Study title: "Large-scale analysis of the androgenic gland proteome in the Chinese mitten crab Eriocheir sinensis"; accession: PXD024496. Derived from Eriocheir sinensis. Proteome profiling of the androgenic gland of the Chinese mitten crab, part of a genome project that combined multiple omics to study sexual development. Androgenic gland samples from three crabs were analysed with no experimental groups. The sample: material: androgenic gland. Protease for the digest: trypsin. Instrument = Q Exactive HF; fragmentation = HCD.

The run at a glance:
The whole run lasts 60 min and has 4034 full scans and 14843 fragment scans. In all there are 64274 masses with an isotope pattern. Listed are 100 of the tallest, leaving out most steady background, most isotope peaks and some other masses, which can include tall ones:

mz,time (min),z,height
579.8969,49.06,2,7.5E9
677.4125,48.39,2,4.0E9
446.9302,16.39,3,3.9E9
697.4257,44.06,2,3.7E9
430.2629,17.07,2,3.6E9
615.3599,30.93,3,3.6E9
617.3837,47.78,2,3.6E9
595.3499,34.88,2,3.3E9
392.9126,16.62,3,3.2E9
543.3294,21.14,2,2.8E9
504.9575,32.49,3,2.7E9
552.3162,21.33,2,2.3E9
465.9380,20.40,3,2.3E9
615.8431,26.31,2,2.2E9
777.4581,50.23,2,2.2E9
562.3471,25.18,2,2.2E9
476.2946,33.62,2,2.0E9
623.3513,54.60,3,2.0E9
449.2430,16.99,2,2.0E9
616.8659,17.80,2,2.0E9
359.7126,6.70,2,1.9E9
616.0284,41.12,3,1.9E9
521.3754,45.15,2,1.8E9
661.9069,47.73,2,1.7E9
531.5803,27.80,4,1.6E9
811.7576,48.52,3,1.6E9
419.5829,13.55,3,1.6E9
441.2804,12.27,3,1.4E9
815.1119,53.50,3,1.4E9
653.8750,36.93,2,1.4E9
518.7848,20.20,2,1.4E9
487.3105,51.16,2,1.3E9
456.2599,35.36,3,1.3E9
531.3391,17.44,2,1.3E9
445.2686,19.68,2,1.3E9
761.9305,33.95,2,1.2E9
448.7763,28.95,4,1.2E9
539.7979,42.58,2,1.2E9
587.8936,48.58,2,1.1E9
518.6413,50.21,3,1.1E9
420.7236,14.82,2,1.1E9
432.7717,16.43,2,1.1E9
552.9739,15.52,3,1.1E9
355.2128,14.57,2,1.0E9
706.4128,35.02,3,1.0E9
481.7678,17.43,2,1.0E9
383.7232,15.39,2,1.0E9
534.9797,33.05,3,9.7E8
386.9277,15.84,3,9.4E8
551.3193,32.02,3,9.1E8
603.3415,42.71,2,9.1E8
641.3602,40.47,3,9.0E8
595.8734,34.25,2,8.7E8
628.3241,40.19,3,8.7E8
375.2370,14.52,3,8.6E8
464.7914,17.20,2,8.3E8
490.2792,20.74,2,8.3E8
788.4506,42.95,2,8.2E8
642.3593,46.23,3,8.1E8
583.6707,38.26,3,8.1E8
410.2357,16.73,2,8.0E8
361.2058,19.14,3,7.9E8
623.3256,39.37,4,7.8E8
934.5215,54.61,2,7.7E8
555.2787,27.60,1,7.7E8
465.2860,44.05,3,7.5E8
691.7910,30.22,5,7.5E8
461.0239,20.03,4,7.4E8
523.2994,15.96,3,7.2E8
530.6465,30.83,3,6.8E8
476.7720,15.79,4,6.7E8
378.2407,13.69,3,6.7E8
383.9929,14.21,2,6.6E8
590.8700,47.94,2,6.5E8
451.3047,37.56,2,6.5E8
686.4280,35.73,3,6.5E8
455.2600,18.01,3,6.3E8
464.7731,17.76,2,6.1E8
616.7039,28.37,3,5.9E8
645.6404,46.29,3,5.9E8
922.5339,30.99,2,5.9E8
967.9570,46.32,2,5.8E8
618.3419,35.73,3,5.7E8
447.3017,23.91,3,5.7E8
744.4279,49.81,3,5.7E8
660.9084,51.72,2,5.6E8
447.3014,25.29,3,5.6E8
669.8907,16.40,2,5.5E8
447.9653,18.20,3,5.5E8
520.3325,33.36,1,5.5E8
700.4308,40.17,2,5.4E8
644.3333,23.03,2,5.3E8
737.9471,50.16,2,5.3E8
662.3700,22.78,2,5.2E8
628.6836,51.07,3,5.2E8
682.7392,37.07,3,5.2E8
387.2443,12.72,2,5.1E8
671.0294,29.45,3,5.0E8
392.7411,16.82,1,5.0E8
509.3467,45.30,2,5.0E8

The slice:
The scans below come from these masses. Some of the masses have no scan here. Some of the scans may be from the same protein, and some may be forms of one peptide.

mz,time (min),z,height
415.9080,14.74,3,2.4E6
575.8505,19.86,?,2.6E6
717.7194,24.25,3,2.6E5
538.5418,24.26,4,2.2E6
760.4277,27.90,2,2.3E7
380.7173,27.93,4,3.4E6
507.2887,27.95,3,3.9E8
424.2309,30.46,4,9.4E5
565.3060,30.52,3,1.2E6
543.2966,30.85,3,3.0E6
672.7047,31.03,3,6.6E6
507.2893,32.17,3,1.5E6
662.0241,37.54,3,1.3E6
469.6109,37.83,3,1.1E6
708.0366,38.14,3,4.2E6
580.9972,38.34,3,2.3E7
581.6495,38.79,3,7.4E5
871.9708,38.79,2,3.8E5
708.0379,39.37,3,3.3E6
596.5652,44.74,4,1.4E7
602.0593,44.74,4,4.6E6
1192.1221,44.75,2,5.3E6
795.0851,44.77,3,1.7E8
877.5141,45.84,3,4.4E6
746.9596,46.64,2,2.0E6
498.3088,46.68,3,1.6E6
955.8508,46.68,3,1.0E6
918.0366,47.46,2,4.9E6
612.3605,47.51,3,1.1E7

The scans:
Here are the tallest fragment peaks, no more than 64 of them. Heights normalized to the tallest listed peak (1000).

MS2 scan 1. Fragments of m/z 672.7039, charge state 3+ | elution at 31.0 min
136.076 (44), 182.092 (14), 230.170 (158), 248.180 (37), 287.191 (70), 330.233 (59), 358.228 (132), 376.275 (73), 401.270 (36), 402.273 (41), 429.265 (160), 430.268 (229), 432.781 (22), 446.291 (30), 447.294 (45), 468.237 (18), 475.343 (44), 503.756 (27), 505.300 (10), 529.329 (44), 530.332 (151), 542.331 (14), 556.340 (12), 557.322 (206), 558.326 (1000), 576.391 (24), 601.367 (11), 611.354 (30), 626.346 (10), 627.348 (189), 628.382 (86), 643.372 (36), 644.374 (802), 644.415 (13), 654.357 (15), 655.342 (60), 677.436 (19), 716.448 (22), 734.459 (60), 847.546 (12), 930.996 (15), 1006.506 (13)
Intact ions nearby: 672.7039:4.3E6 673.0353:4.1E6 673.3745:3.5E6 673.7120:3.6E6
Proposed peptide: M(+15.99)K(+229.16)ETAEAYLGTTVK(+229.16) (confidence 90%)
Fragment annotation: 230.170 (tag ion), 376.275 (y_1), 734.459 (y_5), 475.343 (y_2), 136.076 (imm Y), 503.756 (b_7 2+), 576.391 (y_3), 716.448 (y_5-H2O), 677.436 (y_4), 468.237 (b_6 2+), 1006.506 (b_7), 847.546 (y_6), 505.300 (b_2)

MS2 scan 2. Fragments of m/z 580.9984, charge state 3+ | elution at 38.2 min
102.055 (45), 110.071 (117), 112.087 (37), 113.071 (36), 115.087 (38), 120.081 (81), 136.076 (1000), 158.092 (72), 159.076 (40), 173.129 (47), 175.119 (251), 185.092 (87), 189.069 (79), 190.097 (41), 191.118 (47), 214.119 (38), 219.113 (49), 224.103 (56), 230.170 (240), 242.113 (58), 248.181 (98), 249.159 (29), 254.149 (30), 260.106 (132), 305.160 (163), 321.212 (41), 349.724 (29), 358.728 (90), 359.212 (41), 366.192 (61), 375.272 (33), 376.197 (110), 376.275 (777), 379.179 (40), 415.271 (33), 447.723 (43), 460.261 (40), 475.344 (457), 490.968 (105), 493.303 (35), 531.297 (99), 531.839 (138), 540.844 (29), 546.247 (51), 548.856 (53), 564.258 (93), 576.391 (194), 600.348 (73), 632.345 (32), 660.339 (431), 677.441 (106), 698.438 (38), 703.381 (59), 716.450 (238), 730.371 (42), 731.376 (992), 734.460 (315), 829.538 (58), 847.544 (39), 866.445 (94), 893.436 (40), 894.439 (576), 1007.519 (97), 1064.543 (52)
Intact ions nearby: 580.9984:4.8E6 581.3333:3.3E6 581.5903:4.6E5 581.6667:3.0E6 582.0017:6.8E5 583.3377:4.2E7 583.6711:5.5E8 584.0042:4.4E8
Against scan 1, the neutral mass is about 275.12 Da lighter. Shared peaks include that scan's y_1, y_2, y_3, y_4, y_5 and y_6. Moved by the same mass: that scan's b_7 to 731.376 (b_5 here).
Proposed peptide: (+229.16)-ETAEAYLGTTVK(+229.16) (confidence 99%)
Fragment annotation: 136.076 (imm Y), 731.376 (b_5), 376.275 (y_1), 894.439 (b_6), 475.344 (y_2), 660.339 (b_4), 734.460 (y_5), 230.170 (tag ion), 716.450 (y_5-H2O), 576.391 (y_3), 677.441 (y_4), 531.297 (b_3), 1007.519 (b_7), 866.445 (a_6), 358.728 (y_5-H2O 2+), 703.381 (a_5), 829.538 (y_6-H2O), 1064.543 (b_8), 102.055 (imm E), 359.212 (b_1), 159.076 (int. GT), 460.261 (b_2), 847.544 (y_6), 415.271 (y_6-H2O 2+), 632.345 (a_4)

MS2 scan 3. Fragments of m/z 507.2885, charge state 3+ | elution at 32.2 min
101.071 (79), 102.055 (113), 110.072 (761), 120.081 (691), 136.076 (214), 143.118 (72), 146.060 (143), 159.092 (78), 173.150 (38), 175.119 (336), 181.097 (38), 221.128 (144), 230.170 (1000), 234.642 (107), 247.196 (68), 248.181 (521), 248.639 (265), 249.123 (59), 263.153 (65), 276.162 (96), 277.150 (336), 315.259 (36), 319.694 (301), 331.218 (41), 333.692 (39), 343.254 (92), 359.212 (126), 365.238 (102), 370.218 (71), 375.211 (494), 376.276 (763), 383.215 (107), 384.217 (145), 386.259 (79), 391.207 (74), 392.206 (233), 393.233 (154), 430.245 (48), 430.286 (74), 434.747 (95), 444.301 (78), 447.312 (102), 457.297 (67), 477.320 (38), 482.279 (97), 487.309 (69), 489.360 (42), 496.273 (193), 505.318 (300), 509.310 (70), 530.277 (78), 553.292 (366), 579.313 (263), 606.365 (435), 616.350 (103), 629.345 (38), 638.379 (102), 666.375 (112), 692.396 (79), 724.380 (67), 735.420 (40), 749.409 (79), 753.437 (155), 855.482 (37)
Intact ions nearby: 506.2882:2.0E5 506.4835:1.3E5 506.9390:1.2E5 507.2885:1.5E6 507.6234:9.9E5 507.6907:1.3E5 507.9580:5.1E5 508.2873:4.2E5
Proposed peptide: (+229.16)-EHGLTFTEK(+229.16) (confidence 99%)
Fragment annotation: 230.170 (tag ion), 376.276 (y_1), 110.072 (imm H), 120.081 (imm F), 375.211 (b_5-H2O 2+), 606.365 (y_3), 553.292 (b_3), 277.150 (b_3 2+), 505.318 (y_2), 248.639 (b_2 2+), 496.273 (b_2), 753.437 (y_4), 384.217 (b_5 2+), 221.128 (int. TF-CO), 359.212 (b_1), 102.055 (imm E), 666.375 (b_4), 638.379 (a_4), 749.409 (b_5-H2O), 487.309 (y_2-H2O), 249.123 (int. TF), 331.218 (a_1), 735.420 (y_4-H2O), 333.692 (b_4 2+)

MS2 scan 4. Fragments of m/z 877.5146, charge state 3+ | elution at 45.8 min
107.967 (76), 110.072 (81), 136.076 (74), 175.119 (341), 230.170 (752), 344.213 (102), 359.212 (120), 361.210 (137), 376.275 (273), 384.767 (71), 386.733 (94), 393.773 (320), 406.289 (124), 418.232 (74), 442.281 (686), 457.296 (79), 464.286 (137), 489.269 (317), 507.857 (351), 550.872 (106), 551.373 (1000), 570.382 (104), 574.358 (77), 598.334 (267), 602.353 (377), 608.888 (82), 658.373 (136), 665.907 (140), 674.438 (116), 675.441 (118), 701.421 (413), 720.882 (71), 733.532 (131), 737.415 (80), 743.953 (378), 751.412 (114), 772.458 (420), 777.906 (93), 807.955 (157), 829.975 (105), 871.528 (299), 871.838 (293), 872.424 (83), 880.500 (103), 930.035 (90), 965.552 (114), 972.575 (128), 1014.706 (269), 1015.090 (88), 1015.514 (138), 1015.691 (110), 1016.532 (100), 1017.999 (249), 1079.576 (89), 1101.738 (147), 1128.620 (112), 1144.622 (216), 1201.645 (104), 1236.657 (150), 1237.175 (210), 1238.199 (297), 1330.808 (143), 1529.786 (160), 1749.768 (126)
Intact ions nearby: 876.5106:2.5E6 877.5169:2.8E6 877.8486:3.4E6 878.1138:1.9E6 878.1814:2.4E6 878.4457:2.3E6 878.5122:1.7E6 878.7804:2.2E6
Proposed peptide: (+229.16)-MGAIVAVTGDGVNDSPALK(+229.16)K(+229.16) (confidence 90%)
Fragment annotation: 551.373 (y_6 2+), 230.170 (tag ion), 772.458 (b_6), 701.421 (b_5), 743.953 (y_10 2+), 602.353 (b_4), 507.857 (y_5 2+), 489.269 (b_3), 871.528 (b_7), 871.838 (precursor-NH3 3+), 376.275 (y_1), 1014.706 (y_5), 1144.622 (b_10), 1529.786 (b_14), 1101.738 (y_6), 1330.808 (y_8), 665.907 (y_8 2+), 361.210 (b_1), 733.532 (y_2), 972.575 (b_8), 965.552 (y_15 2+), 829.975 (y_12 2+), 1201.645 (b_11), 880.500 (y_13 2+), 930.035 (y_14 2+), 1015.090 (y_16 2+), 608.888 (y_7 2+), 574.358 (a_4), 418.232 (b_2)

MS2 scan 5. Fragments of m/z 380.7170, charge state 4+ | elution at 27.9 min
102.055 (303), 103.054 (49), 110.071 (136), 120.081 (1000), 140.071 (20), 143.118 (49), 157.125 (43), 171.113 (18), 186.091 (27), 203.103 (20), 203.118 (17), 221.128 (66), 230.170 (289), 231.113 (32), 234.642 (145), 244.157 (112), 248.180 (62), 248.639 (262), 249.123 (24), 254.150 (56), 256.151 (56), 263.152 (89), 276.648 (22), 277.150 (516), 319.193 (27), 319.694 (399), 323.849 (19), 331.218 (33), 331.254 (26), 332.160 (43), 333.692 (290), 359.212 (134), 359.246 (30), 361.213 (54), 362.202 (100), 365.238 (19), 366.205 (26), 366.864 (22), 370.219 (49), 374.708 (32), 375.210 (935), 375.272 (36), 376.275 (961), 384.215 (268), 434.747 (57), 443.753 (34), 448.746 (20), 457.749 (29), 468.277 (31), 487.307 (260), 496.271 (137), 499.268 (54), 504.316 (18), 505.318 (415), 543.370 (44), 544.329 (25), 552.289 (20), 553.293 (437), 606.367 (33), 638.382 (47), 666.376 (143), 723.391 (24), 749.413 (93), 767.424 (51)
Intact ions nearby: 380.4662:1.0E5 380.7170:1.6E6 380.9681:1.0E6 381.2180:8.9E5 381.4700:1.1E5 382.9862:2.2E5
The same neutral mass as scan 3, at another charge, but 4 min earlier. Recurring here: that scan's b_3, b_3 2+, b_4, b_4 2+, b_5 2+, y_1, y_2 and y_3.
Proposed peptide: (+229.16)-EHGLTFTEK(+229.16) (confidence 99%)
Fragment annotation: 120.081 (imm F), 376.275 (y_1), 375.210 (b_5-H2O 2+), 277.150 (b_3 2+), 553.293 (b_3), 505.318 (y_2), 102.055 (imm E), 333.692 (b_4 2+), 230.170 (tag ion), 384.215 (b_5 2+), 248.639 (b_2 2+), 487.307 (y_2-H2O), 666.376 (b_4), 496.271 (b_2), 110.071 (imm H), 359.212 (b_1), 244.157 (y_2-H2O 2+), 749.413 (b_5-H2O), 221.128 (int. TF-CO), 499.268 (b_7-H2O 2+), 767.424 (b_5), 143.118 (int. GL-CO), 638.382 (a_4), 606.367 (y_3), 331.218 (a_1), 231.113 (int. TF-H2O), 468.277 (a_2), 359.246 (y_1-NH3), 457.749 (b_6 2+), 249.123 (int. TF), 448.746 (b_6-H2O 2+), 171.113 (int. GL)

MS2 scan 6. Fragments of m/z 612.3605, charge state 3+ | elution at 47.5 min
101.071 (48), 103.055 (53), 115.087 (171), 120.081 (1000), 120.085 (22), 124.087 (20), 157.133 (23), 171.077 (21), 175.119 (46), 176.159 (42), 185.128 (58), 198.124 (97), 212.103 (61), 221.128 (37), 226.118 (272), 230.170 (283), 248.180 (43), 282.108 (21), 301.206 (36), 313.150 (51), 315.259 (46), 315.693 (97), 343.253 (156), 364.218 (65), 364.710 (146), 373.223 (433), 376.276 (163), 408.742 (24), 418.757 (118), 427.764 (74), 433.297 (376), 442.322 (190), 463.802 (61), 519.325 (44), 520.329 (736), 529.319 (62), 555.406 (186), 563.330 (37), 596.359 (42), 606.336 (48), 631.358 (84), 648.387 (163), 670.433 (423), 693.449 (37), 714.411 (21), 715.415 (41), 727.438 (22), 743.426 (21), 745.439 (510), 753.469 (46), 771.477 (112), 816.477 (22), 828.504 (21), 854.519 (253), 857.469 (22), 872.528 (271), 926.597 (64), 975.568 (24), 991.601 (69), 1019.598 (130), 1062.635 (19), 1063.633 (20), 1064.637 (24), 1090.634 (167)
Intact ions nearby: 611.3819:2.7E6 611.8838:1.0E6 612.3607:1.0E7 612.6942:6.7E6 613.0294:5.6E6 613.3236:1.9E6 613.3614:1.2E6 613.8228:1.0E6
Proposed peptide: (+229.16)-LVLN(+0.98)TTFAPQSGK(+229.16) (confidence 99%)
Fragment annotation: 120.081 (imm F), 520.329 (y_3), 745.439 (y_5), 373.223 (y_5 2+), 670.433 (b_4), 433.297 (y_2), 230.170 (tag ion), 226.118 (int. PQ), 872.528 (b_6), 854.519 (b_6-H2O), 442.322 (b_2), 555.406 (b_3), 1090.634 (b_8), 376.276 (y_1), 648.387 (y_4), 343.253 (b_1), 364.710 (y_5-NH3 2+), 1019.598 (b_7), 771.477 (b_5), 315.693 (y_4-H2O 2+), 198.124 (int. PQ-CO), 631.358 (y_4-NH3), 991.601 (a_7), 364.218 (y_5-H2O 2+), 313.150 (int. PQS), 101.071 (imm Q), 753.469 (b_5-H2O), 315.259 (a_1), 408.742 (y_6 2+), 1064.637 (a_8 13C2), 816.477 (y_6), 1063.633 (a_8 13C), 1062.635 (a_8)

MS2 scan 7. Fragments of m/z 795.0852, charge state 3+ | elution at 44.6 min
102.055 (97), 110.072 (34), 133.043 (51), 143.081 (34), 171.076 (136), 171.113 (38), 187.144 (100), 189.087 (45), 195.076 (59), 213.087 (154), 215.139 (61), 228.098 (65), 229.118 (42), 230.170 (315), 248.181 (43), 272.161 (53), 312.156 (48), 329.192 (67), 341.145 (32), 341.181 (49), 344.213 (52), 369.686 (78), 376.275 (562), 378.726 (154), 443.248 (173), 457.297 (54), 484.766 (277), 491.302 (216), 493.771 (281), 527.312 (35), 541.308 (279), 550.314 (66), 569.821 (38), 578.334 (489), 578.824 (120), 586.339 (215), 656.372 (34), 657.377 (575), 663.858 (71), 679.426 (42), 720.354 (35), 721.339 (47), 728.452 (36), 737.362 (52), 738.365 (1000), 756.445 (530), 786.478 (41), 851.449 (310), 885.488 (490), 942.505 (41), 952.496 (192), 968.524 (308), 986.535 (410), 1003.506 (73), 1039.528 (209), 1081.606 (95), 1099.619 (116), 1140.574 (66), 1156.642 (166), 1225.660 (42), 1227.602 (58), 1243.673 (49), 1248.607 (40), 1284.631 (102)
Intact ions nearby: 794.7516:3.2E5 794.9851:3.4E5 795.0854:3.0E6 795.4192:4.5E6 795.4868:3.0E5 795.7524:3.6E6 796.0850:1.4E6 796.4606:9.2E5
Proposed peptide: (+229.16)-NLEAVETLGSTSTIC(+57.02)SDK(+229.16) (confidence 99%)
Fragment annotation: 738.365 (y_4), 657.377 (b_4), 376.275 (y_1), 756.445 (b_5), 885.488 (b_6), 578.334 (y_3), 986.535 (b_7), 230.170 (tag ion), 851.449 (y_5), 968.524 (b_7-H2O), 491.302 (y_2), 586.339 (b_3), 1039.528 (y_7), 952.496 (y_6), 443.248 (int. VETL), 1156.642 (b_9), 171.076 (int. ST-H2O), 1099.619 (b_8), 1284.631 (y_10), 187.144 (int. TL-CO), 102.055 (imm E), 1081.606 (b_8-H2O), 369.686 (y_4 2+), 1140.574 (y_8), 215.139 (int. TL), 1227.602 (y_9), 457.297 (b_2), 272.161 (int. TLG), 344.213 (b_1), 133.043 (imm C(cam)), 1243.673 (b_10), 721.339 (y_4-NH3), 189.087 (int. ST), 1225.660 (b_10-H2O), 229.118 (int. VE), 171.113 (int. AV), 728.452 (a_5), 720.354 (y_4-H2O)

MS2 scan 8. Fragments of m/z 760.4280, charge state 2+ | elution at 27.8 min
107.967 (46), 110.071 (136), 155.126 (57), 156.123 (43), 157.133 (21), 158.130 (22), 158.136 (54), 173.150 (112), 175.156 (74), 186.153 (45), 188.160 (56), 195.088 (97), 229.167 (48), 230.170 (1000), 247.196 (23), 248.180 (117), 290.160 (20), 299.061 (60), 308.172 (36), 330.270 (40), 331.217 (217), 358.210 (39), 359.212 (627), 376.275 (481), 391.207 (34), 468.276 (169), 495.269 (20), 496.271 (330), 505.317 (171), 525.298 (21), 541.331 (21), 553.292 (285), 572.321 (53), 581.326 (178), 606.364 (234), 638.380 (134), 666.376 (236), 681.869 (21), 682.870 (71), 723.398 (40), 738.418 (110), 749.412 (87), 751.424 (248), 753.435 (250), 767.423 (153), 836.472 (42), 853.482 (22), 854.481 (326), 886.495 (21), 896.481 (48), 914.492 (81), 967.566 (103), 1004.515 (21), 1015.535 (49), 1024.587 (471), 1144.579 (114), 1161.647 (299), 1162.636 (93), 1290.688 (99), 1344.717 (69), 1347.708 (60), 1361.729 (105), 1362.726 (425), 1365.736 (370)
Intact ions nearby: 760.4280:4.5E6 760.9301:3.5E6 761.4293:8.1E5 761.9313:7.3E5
The same neutral mass as scan 3, in a different charge state, but 4 min earlier. Recurring here: scan 3's b_1, b_2, b_3, b_4, y_1, y_2, y_3 and y_4.
Proposed peptide: (+229.16)-EHGLTFTEK(+229.16) (confidence 99%)
Fragment annotation: 230.170 (tag ion), 359.212 (b_1), 376.275 (y_1), 1024.587 (y_7), 496.271 (b_2), 854.481 (y_5), 1161.647 (y_8), 553.292 (b_3), 753.435 (y_4), 751.424 (precursor-H2O 2+), 666.376 (b_4), 606.364 (y_3), 331.217 (a_1), 581.326 (y_8 2+), 505.317 (y_2), 468.276 (a_2), 767.423 (b_5), 110.071 (imm H), 638.380 (a_4), 1144.579 (b_8), 967.566 (y_6), 195.088 (int. HG), 749.412 (b_5-H2O), 914.492 (b_6), 572.321 (y_8-H2O 2+), 1015.535 (b_7), 896.481 (b_6-H2O), 836.472 (y_5-H2O), 308.172 (int. HGL), 525.298 (a_3), 886.495 (a_6)

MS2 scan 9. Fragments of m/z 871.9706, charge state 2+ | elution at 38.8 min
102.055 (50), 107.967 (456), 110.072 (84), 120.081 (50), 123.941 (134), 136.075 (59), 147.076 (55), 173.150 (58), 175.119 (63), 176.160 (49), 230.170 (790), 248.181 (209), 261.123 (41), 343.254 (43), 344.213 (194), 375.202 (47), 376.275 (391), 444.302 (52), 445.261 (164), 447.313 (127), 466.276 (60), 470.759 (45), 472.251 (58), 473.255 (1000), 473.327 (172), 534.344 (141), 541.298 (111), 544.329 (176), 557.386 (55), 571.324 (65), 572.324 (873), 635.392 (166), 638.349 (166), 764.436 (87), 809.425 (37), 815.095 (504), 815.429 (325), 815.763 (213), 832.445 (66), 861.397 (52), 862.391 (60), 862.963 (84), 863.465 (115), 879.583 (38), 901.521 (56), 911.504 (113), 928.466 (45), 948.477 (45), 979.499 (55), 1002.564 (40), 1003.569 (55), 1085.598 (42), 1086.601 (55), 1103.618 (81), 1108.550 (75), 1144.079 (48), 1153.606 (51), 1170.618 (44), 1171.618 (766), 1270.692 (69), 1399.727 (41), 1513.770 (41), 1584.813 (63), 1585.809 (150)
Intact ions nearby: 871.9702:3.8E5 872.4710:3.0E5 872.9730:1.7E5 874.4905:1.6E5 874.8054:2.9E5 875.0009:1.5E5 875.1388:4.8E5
Proposed peptide: (+229.16)-NEVPYFETSAK(+229.16) (confidence 99%)
Fragment annotation: 473.255 (b_2), 572.324 (b_3), 230.170 (tag ion), 1171.618 (y_8), 376.275 (y_1), 344.213 (b_1), 544.329 (a_3), 635.392 (y_4), 445.261 (a_2), 534.344 (y_3), 447.313 (y_2), 863.465 (precursor-NH3 2+), 911.504 (y_6), 764.436 (y_5), 862.963 (precursor-H2O 2+), 1108.550 (b_7), 1270.692 (y_9), 832.445 (b_5), 136.075 (imm Y), 979.499 (b_6), 1153.606 (y_8-H2O), 120.081 (imm F), 102.055 (imm E), 1399.727 (y_10), 261.123 (int. PY)

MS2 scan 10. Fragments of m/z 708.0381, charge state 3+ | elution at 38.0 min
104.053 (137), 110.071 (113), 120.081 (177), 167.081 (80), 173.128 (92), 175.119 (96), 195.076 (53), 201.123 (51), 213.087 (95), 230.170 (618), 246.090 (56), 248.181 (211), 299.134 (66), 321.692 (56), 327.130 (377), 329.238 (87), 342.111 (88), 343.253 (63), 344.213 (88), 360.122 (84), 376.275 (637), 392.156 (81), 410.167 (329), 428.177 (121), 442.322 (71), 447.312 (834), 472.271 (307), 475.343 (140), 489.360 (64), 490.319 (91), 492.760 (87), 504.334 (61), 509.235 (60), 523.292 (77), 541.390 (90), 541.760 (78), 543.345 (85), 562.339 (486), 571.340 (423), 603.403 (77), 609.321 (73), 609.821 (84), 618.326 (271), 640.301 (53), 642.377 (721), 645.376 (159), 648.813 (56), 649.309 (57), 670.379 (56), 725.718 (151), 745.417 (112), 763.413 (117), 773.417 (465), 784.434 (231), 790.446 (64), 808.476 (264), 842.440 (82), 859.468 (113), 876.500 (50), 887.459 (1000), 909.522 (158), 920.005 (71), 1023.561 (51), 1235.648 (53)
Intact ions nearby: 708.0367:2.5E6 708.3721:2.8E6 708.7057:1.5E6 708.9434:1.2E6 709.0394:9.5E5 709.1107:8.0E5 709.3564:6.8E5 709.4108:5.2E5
Proposed peptide: (+229.16)-NQVAMNPN(+0.98)NTVFDAK(+229.16) (confidence 70%); else (+229.16)-NQVAMNPNN(+0.98)TVFDAK(+229.16) (confidence 20%)
Fragment annotation for the leading candidate: 887.459 (b_6), 447.312 (y_2), 642.377 (b_4), 376.275 (y_1), 230.170 (tag ion), 562.339 (y_3), 773.417 (b_5), 571.340 (b_3), 327.130 (int. NPN(+0.98)), 472.271 (b_2), 618.326 (y_9 2+), 808.476 (y_5), 120.081 (imm F), 909.522 (y_6), 104.053 (imm M), 428.177 (int. PN(+0.98)NT), 859.468 (a_6), 745.417 (a_5), 213.087 (int. PN(+0.98)), 173.128 (int. TV-CO), 344.213 (b_1), 543.345 (a_3), 609.821 (y_9-H2O 2+ 13C), 609.321 (y_9-H2O 2+), 246.090 (int. MN), 1235.648 (y_9), 201.123 (int. TV), 1023.561 (y_7)

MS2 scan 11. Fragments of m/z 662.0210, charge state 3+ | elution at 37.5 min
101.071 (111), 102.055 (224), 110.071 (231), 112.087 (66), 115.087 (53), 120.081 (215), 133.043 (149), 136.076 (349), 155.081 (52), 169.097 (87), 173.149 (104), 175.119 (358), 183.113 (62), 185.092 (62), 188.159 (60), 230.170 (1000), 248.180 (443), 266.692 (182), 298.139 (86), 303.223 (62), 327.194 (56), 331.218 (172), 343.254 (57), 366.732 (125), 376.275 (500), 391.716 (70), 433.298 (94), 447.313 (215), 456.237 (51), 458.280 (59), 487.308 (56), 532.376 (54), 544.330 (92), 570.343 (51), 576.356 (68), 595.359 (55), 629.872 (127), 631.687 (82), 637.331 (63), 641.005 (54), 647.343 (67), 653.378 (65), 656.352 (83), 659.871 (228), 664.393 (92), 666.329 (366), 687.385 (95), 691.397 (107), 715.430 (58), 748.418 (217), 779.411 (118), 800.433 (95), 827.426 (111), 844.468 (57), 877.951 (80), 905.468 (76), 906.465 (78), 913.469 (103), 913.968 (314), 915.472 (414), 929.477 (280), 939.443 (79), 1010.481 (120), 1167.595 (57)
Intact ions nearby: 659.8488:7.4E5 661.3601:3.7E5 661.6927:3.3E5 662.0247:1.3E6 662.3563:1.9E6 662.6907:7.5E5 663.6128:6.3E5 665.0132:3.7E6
Proposed peptide: (+229.16)-TYGN(+0.98)LC(+57.02)ALEAEK(+229.16)R (confidence 98%)
Fragment annotation: 230.170 (tag ion), 666.329 (b_4), 175.119 (y_1), 136.076 (imm Y), 659.871 (y_9 2+), 102.055 (imm E), 266.692 (y_2 2+), 331.218 (b_1), 133.043 (imm C(cam)), 366.732 (y_4 2+), 1010.481 (b_7), 779.411 (b_5), 827.426 (y_12 2+), 687.385 (int. EAEK(+229.16)), 656.352 (precursor-NH3 3+), 939.443 (b_6), 905.468 (b_12 2+), 112.087 (imm R-NH3), 303.223 (a_1), 715.430 (y_4-NH3), 844.468 (y_5-NH3), 532.376 (y_2)

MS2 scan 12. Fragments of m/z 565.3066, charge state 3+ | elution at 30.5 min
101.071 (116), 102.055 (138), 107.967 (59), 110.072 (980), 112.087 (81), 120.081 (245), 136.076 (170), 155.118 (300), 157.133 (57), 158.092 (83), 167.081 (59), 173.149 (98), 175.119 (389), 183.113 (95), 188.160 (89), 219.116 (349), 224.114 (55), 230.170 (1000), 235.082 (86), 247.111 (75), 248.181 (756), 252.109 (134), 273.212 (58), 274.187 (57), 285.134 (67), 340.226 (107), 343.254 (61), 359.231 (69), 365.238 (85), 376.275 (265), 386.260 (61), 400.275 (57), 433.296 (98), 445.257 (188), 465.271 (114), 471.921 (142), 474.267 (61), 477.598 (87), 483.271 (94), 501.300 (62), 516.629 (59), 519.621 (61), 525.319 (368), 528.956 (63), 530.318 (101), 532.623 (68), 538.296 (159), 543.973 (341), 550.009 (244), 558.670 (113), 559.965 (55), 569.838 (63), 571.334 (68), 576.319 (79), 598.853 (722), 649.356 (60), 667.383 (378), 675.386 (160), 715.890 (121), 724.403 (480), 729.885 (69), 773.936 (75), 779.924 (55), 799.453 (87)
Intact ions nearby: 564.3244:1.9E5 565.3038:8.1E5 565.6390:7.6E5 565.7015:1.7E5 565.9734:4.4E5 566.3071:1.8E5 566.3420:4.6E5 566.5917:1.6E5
Proposed peptide: M(+15.99)VNHFLQEFK(+229.16)R (confidence 99%)
Fragment annotation: 230.170 (tag ion), 110.072 (imm H), 598.853 (y_7 2+), 724.403 (y_9 2+), 175.119 (y_1), 667.383 (y_8 2+), 525.319 (y_6 2+), 219.116 (a_2), 543.973 (precursor-CH4SO 3+), 120.081 (imm F), 445.257 (y_8 3+), 102.055 (imm E), 715.890 (y_9-NH3 2+), 101.071 (imm Q), 340.226 (y_3 2+), 183.113 (b_2-CH4SO), 483.271 (y_9 3+), 158.092 (y_1-NH3), 112.087 (imm R-NH3), 773.936 (y_10 2+), 247.111 (b_2)

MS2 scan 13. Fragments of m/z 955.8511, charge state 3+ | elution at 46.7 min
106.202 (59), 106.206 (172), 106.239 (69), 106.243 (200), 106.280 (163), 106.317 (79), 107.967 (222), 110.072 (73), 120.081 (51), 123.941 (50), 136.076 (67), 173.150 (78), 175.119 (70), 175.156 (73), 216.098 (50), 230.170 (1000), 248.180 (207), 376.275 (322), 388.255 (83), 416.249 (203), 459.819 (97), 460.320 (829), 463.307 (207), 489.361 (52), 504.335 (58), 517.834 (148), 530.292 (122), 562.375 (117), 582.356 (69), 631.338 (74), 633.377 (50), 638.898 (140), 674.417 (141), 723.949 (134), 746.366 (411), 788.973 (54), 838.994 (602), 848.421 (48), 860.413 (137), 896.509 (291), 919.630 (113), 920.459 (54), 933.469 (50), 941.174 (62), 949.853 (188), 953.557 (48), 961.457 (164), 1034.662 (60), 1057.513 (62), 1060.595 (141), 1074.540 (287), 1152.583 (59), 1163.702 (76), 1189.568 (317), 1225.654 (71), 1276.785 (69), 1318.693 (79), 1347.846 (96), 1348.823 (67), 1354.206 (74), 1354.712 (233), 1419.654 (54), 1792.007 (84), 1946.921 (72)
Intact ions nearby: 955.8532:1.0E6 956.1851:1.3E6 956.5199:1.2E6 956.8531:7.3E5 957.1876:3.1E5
Proposed peptide: (+229.16)-WNTDNTLN(+0.98)TEVALEDK(+229.16)VSK(+229.16) (confidence 99%)
Fragment annotation: 230.170 (tag ion), 460.320 (y_4 2+), 838.994 (y_11 2+), 746.366 (b_4), 376.275 (y_1), 1189.568 (b_8), 896.509 (y_12 2+), 1074.540 (b_7), 463.307 (y_2), 416.249 (b_1), 949.853 (precursor-H2O 3+), 961.457 (b_6), 517.834 (y_5 2+), 674.417 (y_8 2+), 1060.595 (y_15 2+), 638.898 (y_7 2+), 860.413 (b_5), 723.949 (y_9 2+), 530.292 (b_2), 562.375 (y_3), 919.630 (y_4), 1792.007 (y_12), 388.255 (a_1), 1163.702 (y_6), 631.338 (b_3), 1946.921 (b_15), 1225.654 (y_18 2+), 582.356 (y_6 2+), 1276.785 (y_7), 1057.513 (b_7-NH3), 1034.662 (y_5), 1152.583 (b_16 2+), 1419.654 (b_10), 216.098 (int. NT), 933.469 (a_6)

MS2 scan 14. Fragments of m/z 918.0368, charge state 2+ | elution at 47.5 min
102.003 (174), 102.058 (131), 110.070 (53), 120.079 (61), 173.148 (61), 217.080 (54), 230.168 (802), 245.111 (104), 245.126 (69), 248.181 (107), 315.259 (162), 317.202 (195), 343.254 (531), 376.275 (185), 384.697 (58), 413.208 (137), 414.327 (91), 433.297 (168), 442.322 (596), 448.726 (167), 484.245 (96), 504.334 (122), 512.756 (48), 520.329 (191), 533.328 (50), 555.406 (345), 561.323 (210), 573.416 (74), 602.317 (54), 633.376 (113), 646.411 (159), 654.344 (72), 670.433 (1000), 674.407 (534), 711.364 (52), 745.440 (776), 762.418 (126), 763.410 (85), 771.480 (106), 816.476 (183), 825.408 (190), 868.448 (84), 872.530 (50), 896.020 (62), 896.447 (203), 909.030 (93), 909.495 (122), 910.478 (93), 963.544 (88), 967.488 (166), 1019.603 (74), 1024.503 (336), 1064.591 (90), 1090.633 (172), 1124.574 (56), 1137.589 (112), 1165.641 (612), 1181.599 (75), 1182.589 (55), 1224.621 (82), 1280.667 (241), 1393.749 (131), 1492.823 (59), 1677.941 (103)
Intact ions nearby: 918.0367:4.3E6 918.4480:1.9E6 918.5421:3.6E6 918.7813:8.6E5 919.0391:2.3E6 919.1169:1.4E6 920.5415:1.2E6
The same neutral mass as scan 6, at another charge and at about the same time. Recurring here: that scan's b_6, b_7, b_8, y_1, y_2, y_3, y_5 and y_6.
Proposed peptide: (+229.16)-LVLN(+0.98)TTFAPQSGK(+229.16) (confidence 99%)
Fragment annotation: 670.433 (b_4), 230.168 (tag ion), 745.440 (y_5), 1165.641 (y_9), 442.322 (b_2), 343.254 (b_1), 555.406 (b_3), 1280.667 (y_10), 520.329 (y_3), 376.275 (y_1), 816.476 (y_6), 1090.633 (b_8), 433.297 (y_2), 315.259 (a_1), 1393.749 (y_11), 771.480 (b_5), 909.030 (precursor-H2O 2+), 414.327 (a_2), 1064.591 (y_8), 963.544 (y_7), 1019.603 (b_7), 120.079 (imm F), 1492.823 (y_12), 217.080 (int. N(+0.98)T), 872.530 (b_6)

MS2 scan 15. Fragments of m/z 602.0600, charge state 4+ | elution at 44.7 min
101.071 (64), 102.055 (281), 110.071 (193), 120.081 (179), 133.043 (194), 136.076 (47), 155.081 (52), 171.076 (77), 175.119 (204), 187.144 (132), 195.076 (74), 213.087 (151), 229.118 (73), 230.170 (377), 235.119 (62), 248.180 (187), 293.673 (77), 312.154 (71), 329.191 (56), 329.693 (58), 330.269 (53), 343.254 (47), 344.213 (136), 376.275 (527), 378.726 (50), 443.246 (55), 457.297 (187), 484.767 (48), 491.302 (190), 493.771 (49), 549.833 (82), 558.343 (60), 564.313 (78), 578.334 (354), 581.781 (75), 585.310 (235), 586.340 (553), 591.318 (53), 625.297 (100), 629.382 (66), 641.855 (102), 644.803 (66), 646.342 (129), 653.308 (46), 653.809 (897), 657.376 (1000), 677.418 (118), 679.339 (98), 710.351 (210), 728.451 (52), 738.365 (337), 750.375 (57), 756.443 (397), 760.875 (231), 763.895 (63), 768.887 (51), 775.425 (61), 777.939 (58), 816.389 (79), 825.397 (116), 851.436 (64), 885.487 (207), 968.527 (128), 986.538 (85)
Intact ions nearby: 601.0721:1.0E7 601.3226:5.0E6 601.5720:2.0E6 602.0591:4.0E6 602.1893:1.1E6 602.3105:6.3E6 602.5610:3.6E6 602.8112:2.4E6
Proposed peptide: unassigned

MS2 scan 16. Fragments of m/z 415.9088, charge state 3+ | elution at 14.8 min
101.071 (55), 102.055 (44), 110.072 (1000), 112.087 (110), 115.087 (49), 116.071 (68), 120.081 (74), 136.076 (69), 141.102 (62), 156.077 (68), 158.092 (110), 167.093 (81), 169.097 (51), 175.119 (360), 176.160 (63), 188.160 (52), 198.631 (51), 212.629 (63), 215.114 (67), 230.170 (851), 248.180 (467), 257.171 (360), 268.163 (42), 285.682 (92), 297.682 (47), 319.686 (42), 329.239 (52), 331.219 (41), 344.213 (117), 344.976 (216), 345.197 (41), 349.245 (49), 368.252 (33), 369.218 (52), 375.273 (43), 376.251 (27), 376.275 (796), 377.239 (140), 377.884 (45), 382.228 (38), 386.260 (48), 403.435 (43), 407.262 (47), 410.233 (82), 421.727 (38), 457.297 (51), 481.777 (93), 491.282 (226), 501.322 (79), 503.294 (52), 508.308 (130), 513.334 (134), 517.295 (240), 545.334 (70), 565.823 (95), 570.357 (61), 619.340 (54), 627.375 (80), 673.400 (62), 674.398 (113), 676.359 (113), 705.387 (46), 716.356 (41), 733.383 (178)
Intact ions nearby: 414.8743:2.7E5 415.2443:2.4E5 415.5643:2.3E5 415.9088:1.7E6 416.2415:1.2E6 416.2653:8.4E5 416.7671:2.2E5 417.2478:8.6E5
Proposed peptide: (+229.16)-FNQGGHK(+229.16) (confidence 99%)
Fragment annotation: 110.072 (imm H), 230.170 (tag ion), 376.275 (y_1), 257.171 (y_2 2+), 491.282 (b_2), 733.383 (b_5), 377.239 (b_1), 513.334 (y_2), 676.359 (b_4), 285.682 (y_3 2+), 410.233 (precursor-NH3 3+), 627.375 (y_4), 120.081 (imm F), 570.357 (y_3), 101.071 (imm Q), 619.340 (b_3), 349.245 (a_1), 705.387 (a_5), 716.356 (b_5-NH3)

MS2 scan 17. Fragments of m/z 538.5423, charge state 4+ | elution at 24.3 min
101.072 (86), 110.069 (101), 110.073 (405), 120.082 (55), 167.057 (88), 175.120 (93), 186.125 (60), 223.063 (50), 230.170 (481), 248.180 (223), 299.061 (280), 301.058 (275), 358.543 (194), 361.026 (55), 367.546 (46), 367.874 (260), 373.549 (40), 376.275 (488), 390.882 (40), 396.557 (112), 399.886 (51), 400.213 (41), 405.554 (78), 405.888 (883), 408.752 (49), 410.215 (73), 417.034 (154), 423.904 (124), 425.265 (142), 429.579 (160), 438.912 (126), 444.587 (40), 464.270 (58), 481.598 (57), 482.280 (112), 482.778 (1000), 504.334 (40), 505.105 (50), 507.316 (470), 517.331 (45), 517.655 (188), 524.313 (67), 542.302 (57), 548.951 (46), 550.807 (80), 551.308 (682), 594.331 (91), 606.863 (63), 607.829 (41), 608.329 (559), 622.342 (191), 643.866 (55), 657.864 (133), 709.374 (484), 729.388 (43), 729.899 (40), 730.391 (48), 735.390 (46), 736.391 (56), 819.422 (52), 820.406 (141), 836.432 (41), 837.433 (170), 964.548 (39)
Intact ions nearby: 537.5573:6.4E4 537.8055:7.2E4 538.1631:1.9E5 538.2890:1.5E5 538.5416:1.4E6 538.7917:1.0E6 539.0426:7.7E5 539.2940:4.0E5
Proposed peptide: (+229.16)-K(+229.16)FN(+0.98)DHNVQSDMK(+229.16) (confidence 98%)
Fragment annotation: 482.778 (b_4 2+), 405.888 (b_6 3+), 551.308 (b_5 2+), 608.329 (b_6 2+), 376.275 (y_1), 709.374 (y_4), 230.170 (tag ion), 507.316 (y_2), 110.073 (imm H), 367.874 (b_5 3+), 622.342 (y_3), 837.433 (y_5), 425.265 (b_3 2+), 820.406 (y_5-NH3), 657.864 (b_7 2+), 438.912 (b_7 3+), 410.215 (y_5-H2O 2+), 542.302 (b_5-H2O 2+), 481.598 (b_8 3+), 120.082 (imm F), 819.422 (y_5-H2O), 548.951 (b_10 3+), 964.548 (b_4)

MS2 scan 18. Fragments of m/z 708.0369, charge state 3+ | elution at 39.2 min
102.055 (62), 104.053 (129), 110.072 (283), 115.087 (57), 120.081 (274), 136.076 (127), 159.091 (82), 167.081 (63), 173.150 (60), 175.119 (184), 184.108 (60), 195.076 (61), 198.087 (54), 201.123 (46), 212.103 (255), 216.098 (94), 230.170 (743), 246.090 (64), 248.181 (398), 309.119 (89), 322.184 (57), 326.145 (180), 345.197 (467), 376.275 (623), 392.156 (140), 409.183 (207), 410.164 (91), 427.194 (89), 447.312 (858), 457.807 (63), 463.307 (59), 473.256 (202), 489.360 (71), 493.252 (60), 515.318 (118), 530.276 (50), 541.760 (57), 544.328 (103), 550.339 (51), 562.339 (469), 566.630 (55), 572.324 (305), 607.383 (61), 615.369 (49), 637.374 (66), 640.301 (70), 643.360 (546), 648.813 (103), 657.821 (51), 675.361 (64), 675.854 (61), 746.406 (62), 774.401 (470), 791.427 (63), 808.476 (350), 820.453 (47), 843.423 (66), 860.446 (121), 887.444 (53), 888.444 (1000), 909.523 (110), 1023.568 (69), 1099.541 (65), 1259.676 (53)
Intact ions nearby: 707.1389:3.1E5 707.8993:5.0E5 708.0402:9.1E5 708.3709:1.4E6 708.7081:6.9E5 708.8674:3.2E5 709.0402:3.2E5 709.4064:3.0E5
Proposed peptide: (+229.16)-N(+0.98)QVAMNPNNTVFDAK(+229.16) (confidence 99%)
Fragment annotation: 888.444 (b_6), 447.312 (y_2), 230.170 (tag ion), 376.275 (y_1), 643.360 (b_4), 774.401 (b_5), 562.339 (y_3), 345.197 (b_1), 808.476 (y_5), 572.324 (b_3), 120.081 (imm F), 212.103 (int. NP), 473.256 (b_2), 326.145 (int. NPN), 104.053 (imm M), 860.446 (a_6), 909.523 (y_6), 544.328 (a_3), 216.098 (int. NT), 427.194 (int. PNNT), 1023.568 (y_7), 1099.541 (b_8), 246.090 (int. MN), 746.406 (a_5), 184.108 (int. NP-CO), 198.087 (int. NT-H2O), 615.369 (a_4), 201.123 (int. TV)

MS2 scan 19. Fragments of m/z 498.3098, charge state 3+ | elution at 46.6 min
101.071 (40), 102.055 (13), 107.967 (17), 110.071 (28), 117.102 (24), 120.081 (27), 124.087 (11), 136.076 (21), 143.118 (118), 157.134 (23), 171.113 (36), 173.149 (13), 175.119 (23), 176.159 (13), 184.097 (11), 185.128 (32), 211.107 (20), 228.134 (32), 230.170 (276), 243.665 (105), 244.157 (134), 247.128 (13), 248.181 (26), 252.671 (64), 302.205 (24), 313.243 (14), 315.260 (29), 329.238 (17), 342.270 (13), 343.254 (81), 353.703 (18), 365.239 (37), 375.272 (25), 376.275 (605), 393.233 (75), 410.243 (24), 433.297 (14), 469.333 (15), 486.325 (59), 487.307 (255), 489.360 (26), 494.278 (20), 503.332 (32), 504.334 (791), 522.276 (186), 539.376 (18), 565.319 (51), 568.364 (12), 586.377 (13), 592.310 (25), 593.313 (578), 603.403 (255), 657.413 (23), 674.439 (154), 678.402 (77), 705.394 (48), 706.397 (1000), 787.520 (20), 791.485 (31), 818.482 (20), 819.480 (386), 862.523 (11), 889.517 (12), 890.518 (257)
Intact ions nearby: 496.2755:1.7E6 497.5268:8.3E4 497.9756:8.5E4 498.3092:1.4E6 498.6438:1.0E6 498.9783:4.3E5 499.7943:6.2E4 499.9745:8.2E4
Proposed peptide: (+229.16)-YEALLAVQK(+229.16) (confidence 99%)
Fragment annotation: 706.397 (b_4), 504.334 (y_2), 376.275 (y_1), 593.313 (b_3), 819.480 (b_5), 230.170 (tag ion), 890.518 (b_6), 603.403 (y_3), 487.307 (y_2-NH3), 522.276 (b_2), 674.439 (y_4), 244.157 (y_2-NH3 2+), 143.118 (int. AV-CO), 678.402 (a_4), 393.233 (b_1), 252.671 (y_2 2+), 486.325 (y_7 2+), 565.319 (a_3), 101.071 (imm Q), 365.239 (a_1), 171.113 (int. AV), 185.128 (int. AL), 228.134 (int. VQ), 791.485 (a_5), 302.205 (y_3 2+), 657.413 (y_4-NH3), 157.134 (int. AL-CO), 136.076 (imm Y), 787.520 (y_5), 494.278 (a_2), 102.055 (imm E), 586.377 (y_3-NH3), 862.523 (a_6)

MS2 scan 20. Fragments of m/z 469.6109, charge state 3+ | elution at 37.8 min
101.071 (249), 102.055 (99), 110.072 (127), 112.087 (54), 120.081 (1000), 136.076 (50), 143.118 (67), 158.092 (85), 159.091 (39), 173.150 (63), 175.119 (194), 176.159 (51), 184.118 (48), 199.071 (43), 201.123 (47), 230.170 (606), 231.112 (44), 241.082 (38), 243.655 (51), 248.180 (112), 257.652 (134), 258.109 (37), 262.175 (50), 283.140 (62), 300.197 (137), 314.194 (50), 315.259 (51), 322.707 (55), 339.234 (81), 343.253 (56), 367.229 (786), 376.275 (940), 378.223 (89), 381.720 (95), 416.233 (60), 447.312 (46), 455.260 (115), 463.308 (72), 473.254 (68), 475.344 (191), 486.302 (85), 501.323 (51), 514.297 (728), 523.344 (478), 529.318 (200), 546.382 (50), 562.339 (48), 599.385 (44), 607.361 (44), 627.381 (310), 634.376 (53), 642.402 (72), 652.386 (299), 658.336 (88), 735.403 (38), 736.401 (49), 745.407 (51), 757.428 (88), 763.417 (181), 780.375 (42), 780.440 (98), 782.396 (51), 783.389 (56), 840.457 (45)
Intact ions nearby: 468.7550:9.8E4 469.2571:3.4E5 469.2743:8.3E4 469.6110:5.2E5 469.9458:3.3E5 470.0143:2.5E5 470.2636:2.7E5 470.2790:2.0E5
Proposed peptide: (+229.16)-HFLQEFK(+229.16) (confidence 98%)
Fragment annotation: 120.081 (imm F), 376.275 (y_1), 367.229 (b_1), 514.297 (b_2), 230.170 (tag ion), 523.344 (y_2), 627.381 (b_3), 652.386 (y_3), 101.071 (imm Q), 763.417 (y_4-NH3), 257.652 (b_2 2+), 110.072 (imm H), 102.055 (imm E), 780.440 (y_4), 381.720 (y_4-H2O 2+), 378.223 (b_4 2+), 486.302 (a_2), 339.234 (a_1), 634.376 (y_3-H2O), 314.194 (b_3 2+), 262.175 (y_2 2+), 184.118 (b_1 2+), 599.385 (a_3), 258.109 (int. QE)

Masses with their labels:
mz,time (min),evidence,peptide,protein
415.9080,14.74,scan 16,(+229.16)-FNQGGHK(+229.16),Voltage-dependent anion-selective channel (D9IG67)
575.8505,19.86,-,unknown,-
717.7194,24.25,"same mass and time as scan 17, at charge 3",(+229.16)-K(+229.16)FN(+0.98)DHNVQSDMK(+229.16),HSP70
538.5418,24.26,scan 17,(+229.16)-K(+229.16)FN(+0.98)DHNVQSDMK(+229.16),HSP70
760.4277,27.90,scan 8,(+229.16)-EHGLTFTEK(+229.16),Voltage-dependent anion-selective channel (D9IG67)
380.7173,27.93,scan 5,(+229.16)-EHGLTFTEK(+229.16),Voltage-dependent anion-selective channel (D9IG67)
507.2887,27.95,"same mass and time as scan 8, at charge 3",(+229.16)-EHGLTFTEK(+229.16),Voltage-dependent anion-selective channel (D9IG67)
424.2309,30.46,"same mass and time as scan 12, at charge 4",M(+15.99)VNHFLQEFK(+229.16)R,HSP70
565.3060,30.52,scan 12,M(+15.99)VNHFLQEFK(+229.16)R,HSP70
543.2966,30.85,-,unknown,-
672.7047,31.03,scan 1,M(+15.99)K(+229.16)ETAEAYLGTTVK(+229.16),HSP70
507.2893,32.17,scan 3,(+229.16)-EHGLTFTEK(+229.16),Voltage-dependent anion-selective channel (D9IG67)
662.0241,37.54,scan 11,(+229.16)-TYGN(+0.98)LC(+57.02)ALEAEK(+229.16)R,KPI
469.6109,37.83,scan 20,(+229.16)-HFLQEFK(+229.16),HSP70
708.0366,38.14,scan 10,(+229.16)-NQVAMNPN(+0.98)NTVFDAK(+229.16) (uncertain),HSP70
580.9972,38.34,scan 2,(+229.16)-ETAEAYLGTTVK(+229.16),HSP70
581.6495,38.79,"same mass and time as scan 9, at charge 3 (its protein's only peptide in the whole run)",(+229.16)-NEVPYFETSAK(+229.16),Rab7 (A0A4Y6HT99) (rests on one peptide)
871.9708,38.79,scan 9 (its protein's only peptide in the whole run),(+229.16)-NEVPYFETSAK(+229.16),Rab7 (A0A4Y6HT99) (rests on one peptide)
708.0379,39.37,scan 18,(+229.16)-N(+0.98)QVAMNPNNTVFDAK(+229.16),HSP70
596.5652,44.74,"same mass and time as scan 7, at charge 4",(+229.16)-NLEAVETLGSTSTIC(+57.02)SDK(+229.16),Sodium/potassium-transporting ATPase subunit alpha (R4VGQ9)
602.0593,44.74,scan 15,unknown,-
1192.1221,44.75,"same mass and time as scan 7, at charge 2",(+229.16)-NLEAVETLGSTSTIC(+57.02)SDK(+229.16),Sodium/potassium-transporting ATPase subunit alpha (R4VGQ9)
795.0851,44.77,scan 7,(+229.16)-NLEAVETLGSTSTIC(+57.02)SDK(+229.16),Sodium/potassium-transporting ATPase subunit alpha (R4VGQ9)
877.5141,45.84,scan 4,(+229.16)-MGAIVAVTGDGVNDSPALK(+229.16)K(+229.16),Sodium/potassium-transporting ATPase subunit alpha (R4VGQ9)
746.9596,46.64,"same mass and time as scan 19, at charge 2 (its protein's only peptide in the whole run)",(+229.16)-YEALLAVQK(+229.16),V-ATPase (rests on one peptide)
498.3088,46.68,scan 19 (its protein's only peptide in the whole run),(+229.16)-YEALLAVQK(+229.16),V-ATPase (rests on one peptide)
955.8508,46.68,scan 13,(+229.16)-WNTDNTLN(+0.98)TEVALEDK(+229.16)VSK(+229.16),Voltage-dependent anion-selective channel (D9IG67)
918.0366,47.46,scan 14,(+229.16)-LVLN(+0.98)TTFAPQSGK(+229.16),Voltage-dependent anion-selective channel (D9IG67)
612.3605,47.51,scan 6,(+229.16)-LVLN(+0.98)TTFAPQSGK(+229.16),Voltage-dependent anion-selective channel (D9IG67)

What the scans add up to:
- Scans 1, 2, 10, 12, 17, 18 and 20: 6 peptides of Heat shock 70 kDa protein cognate 4 (HSP70, B5AMI7, Eriocheir sinensis). These scans cover residues 57-71, 77-88, 127-140 and 237-247 of its 650 residues.
- Scans 3, 5, 6, 8, 13, 14 and 16: 4 peptides of Voltage-dependent anion-selective channel (D9IG67, Eriocheir sinensis). These scans cover residues 65-92, 96-108 and 267-273 of its 282 residues.
- Scans 4 and 7: 2 peptides of Sodium/potassium-transporting ATPase subunit alpha (R4VGQ9, Eriocheir sinensis). These scans cover residues 374-391 and 722-741 of its 1037 residues.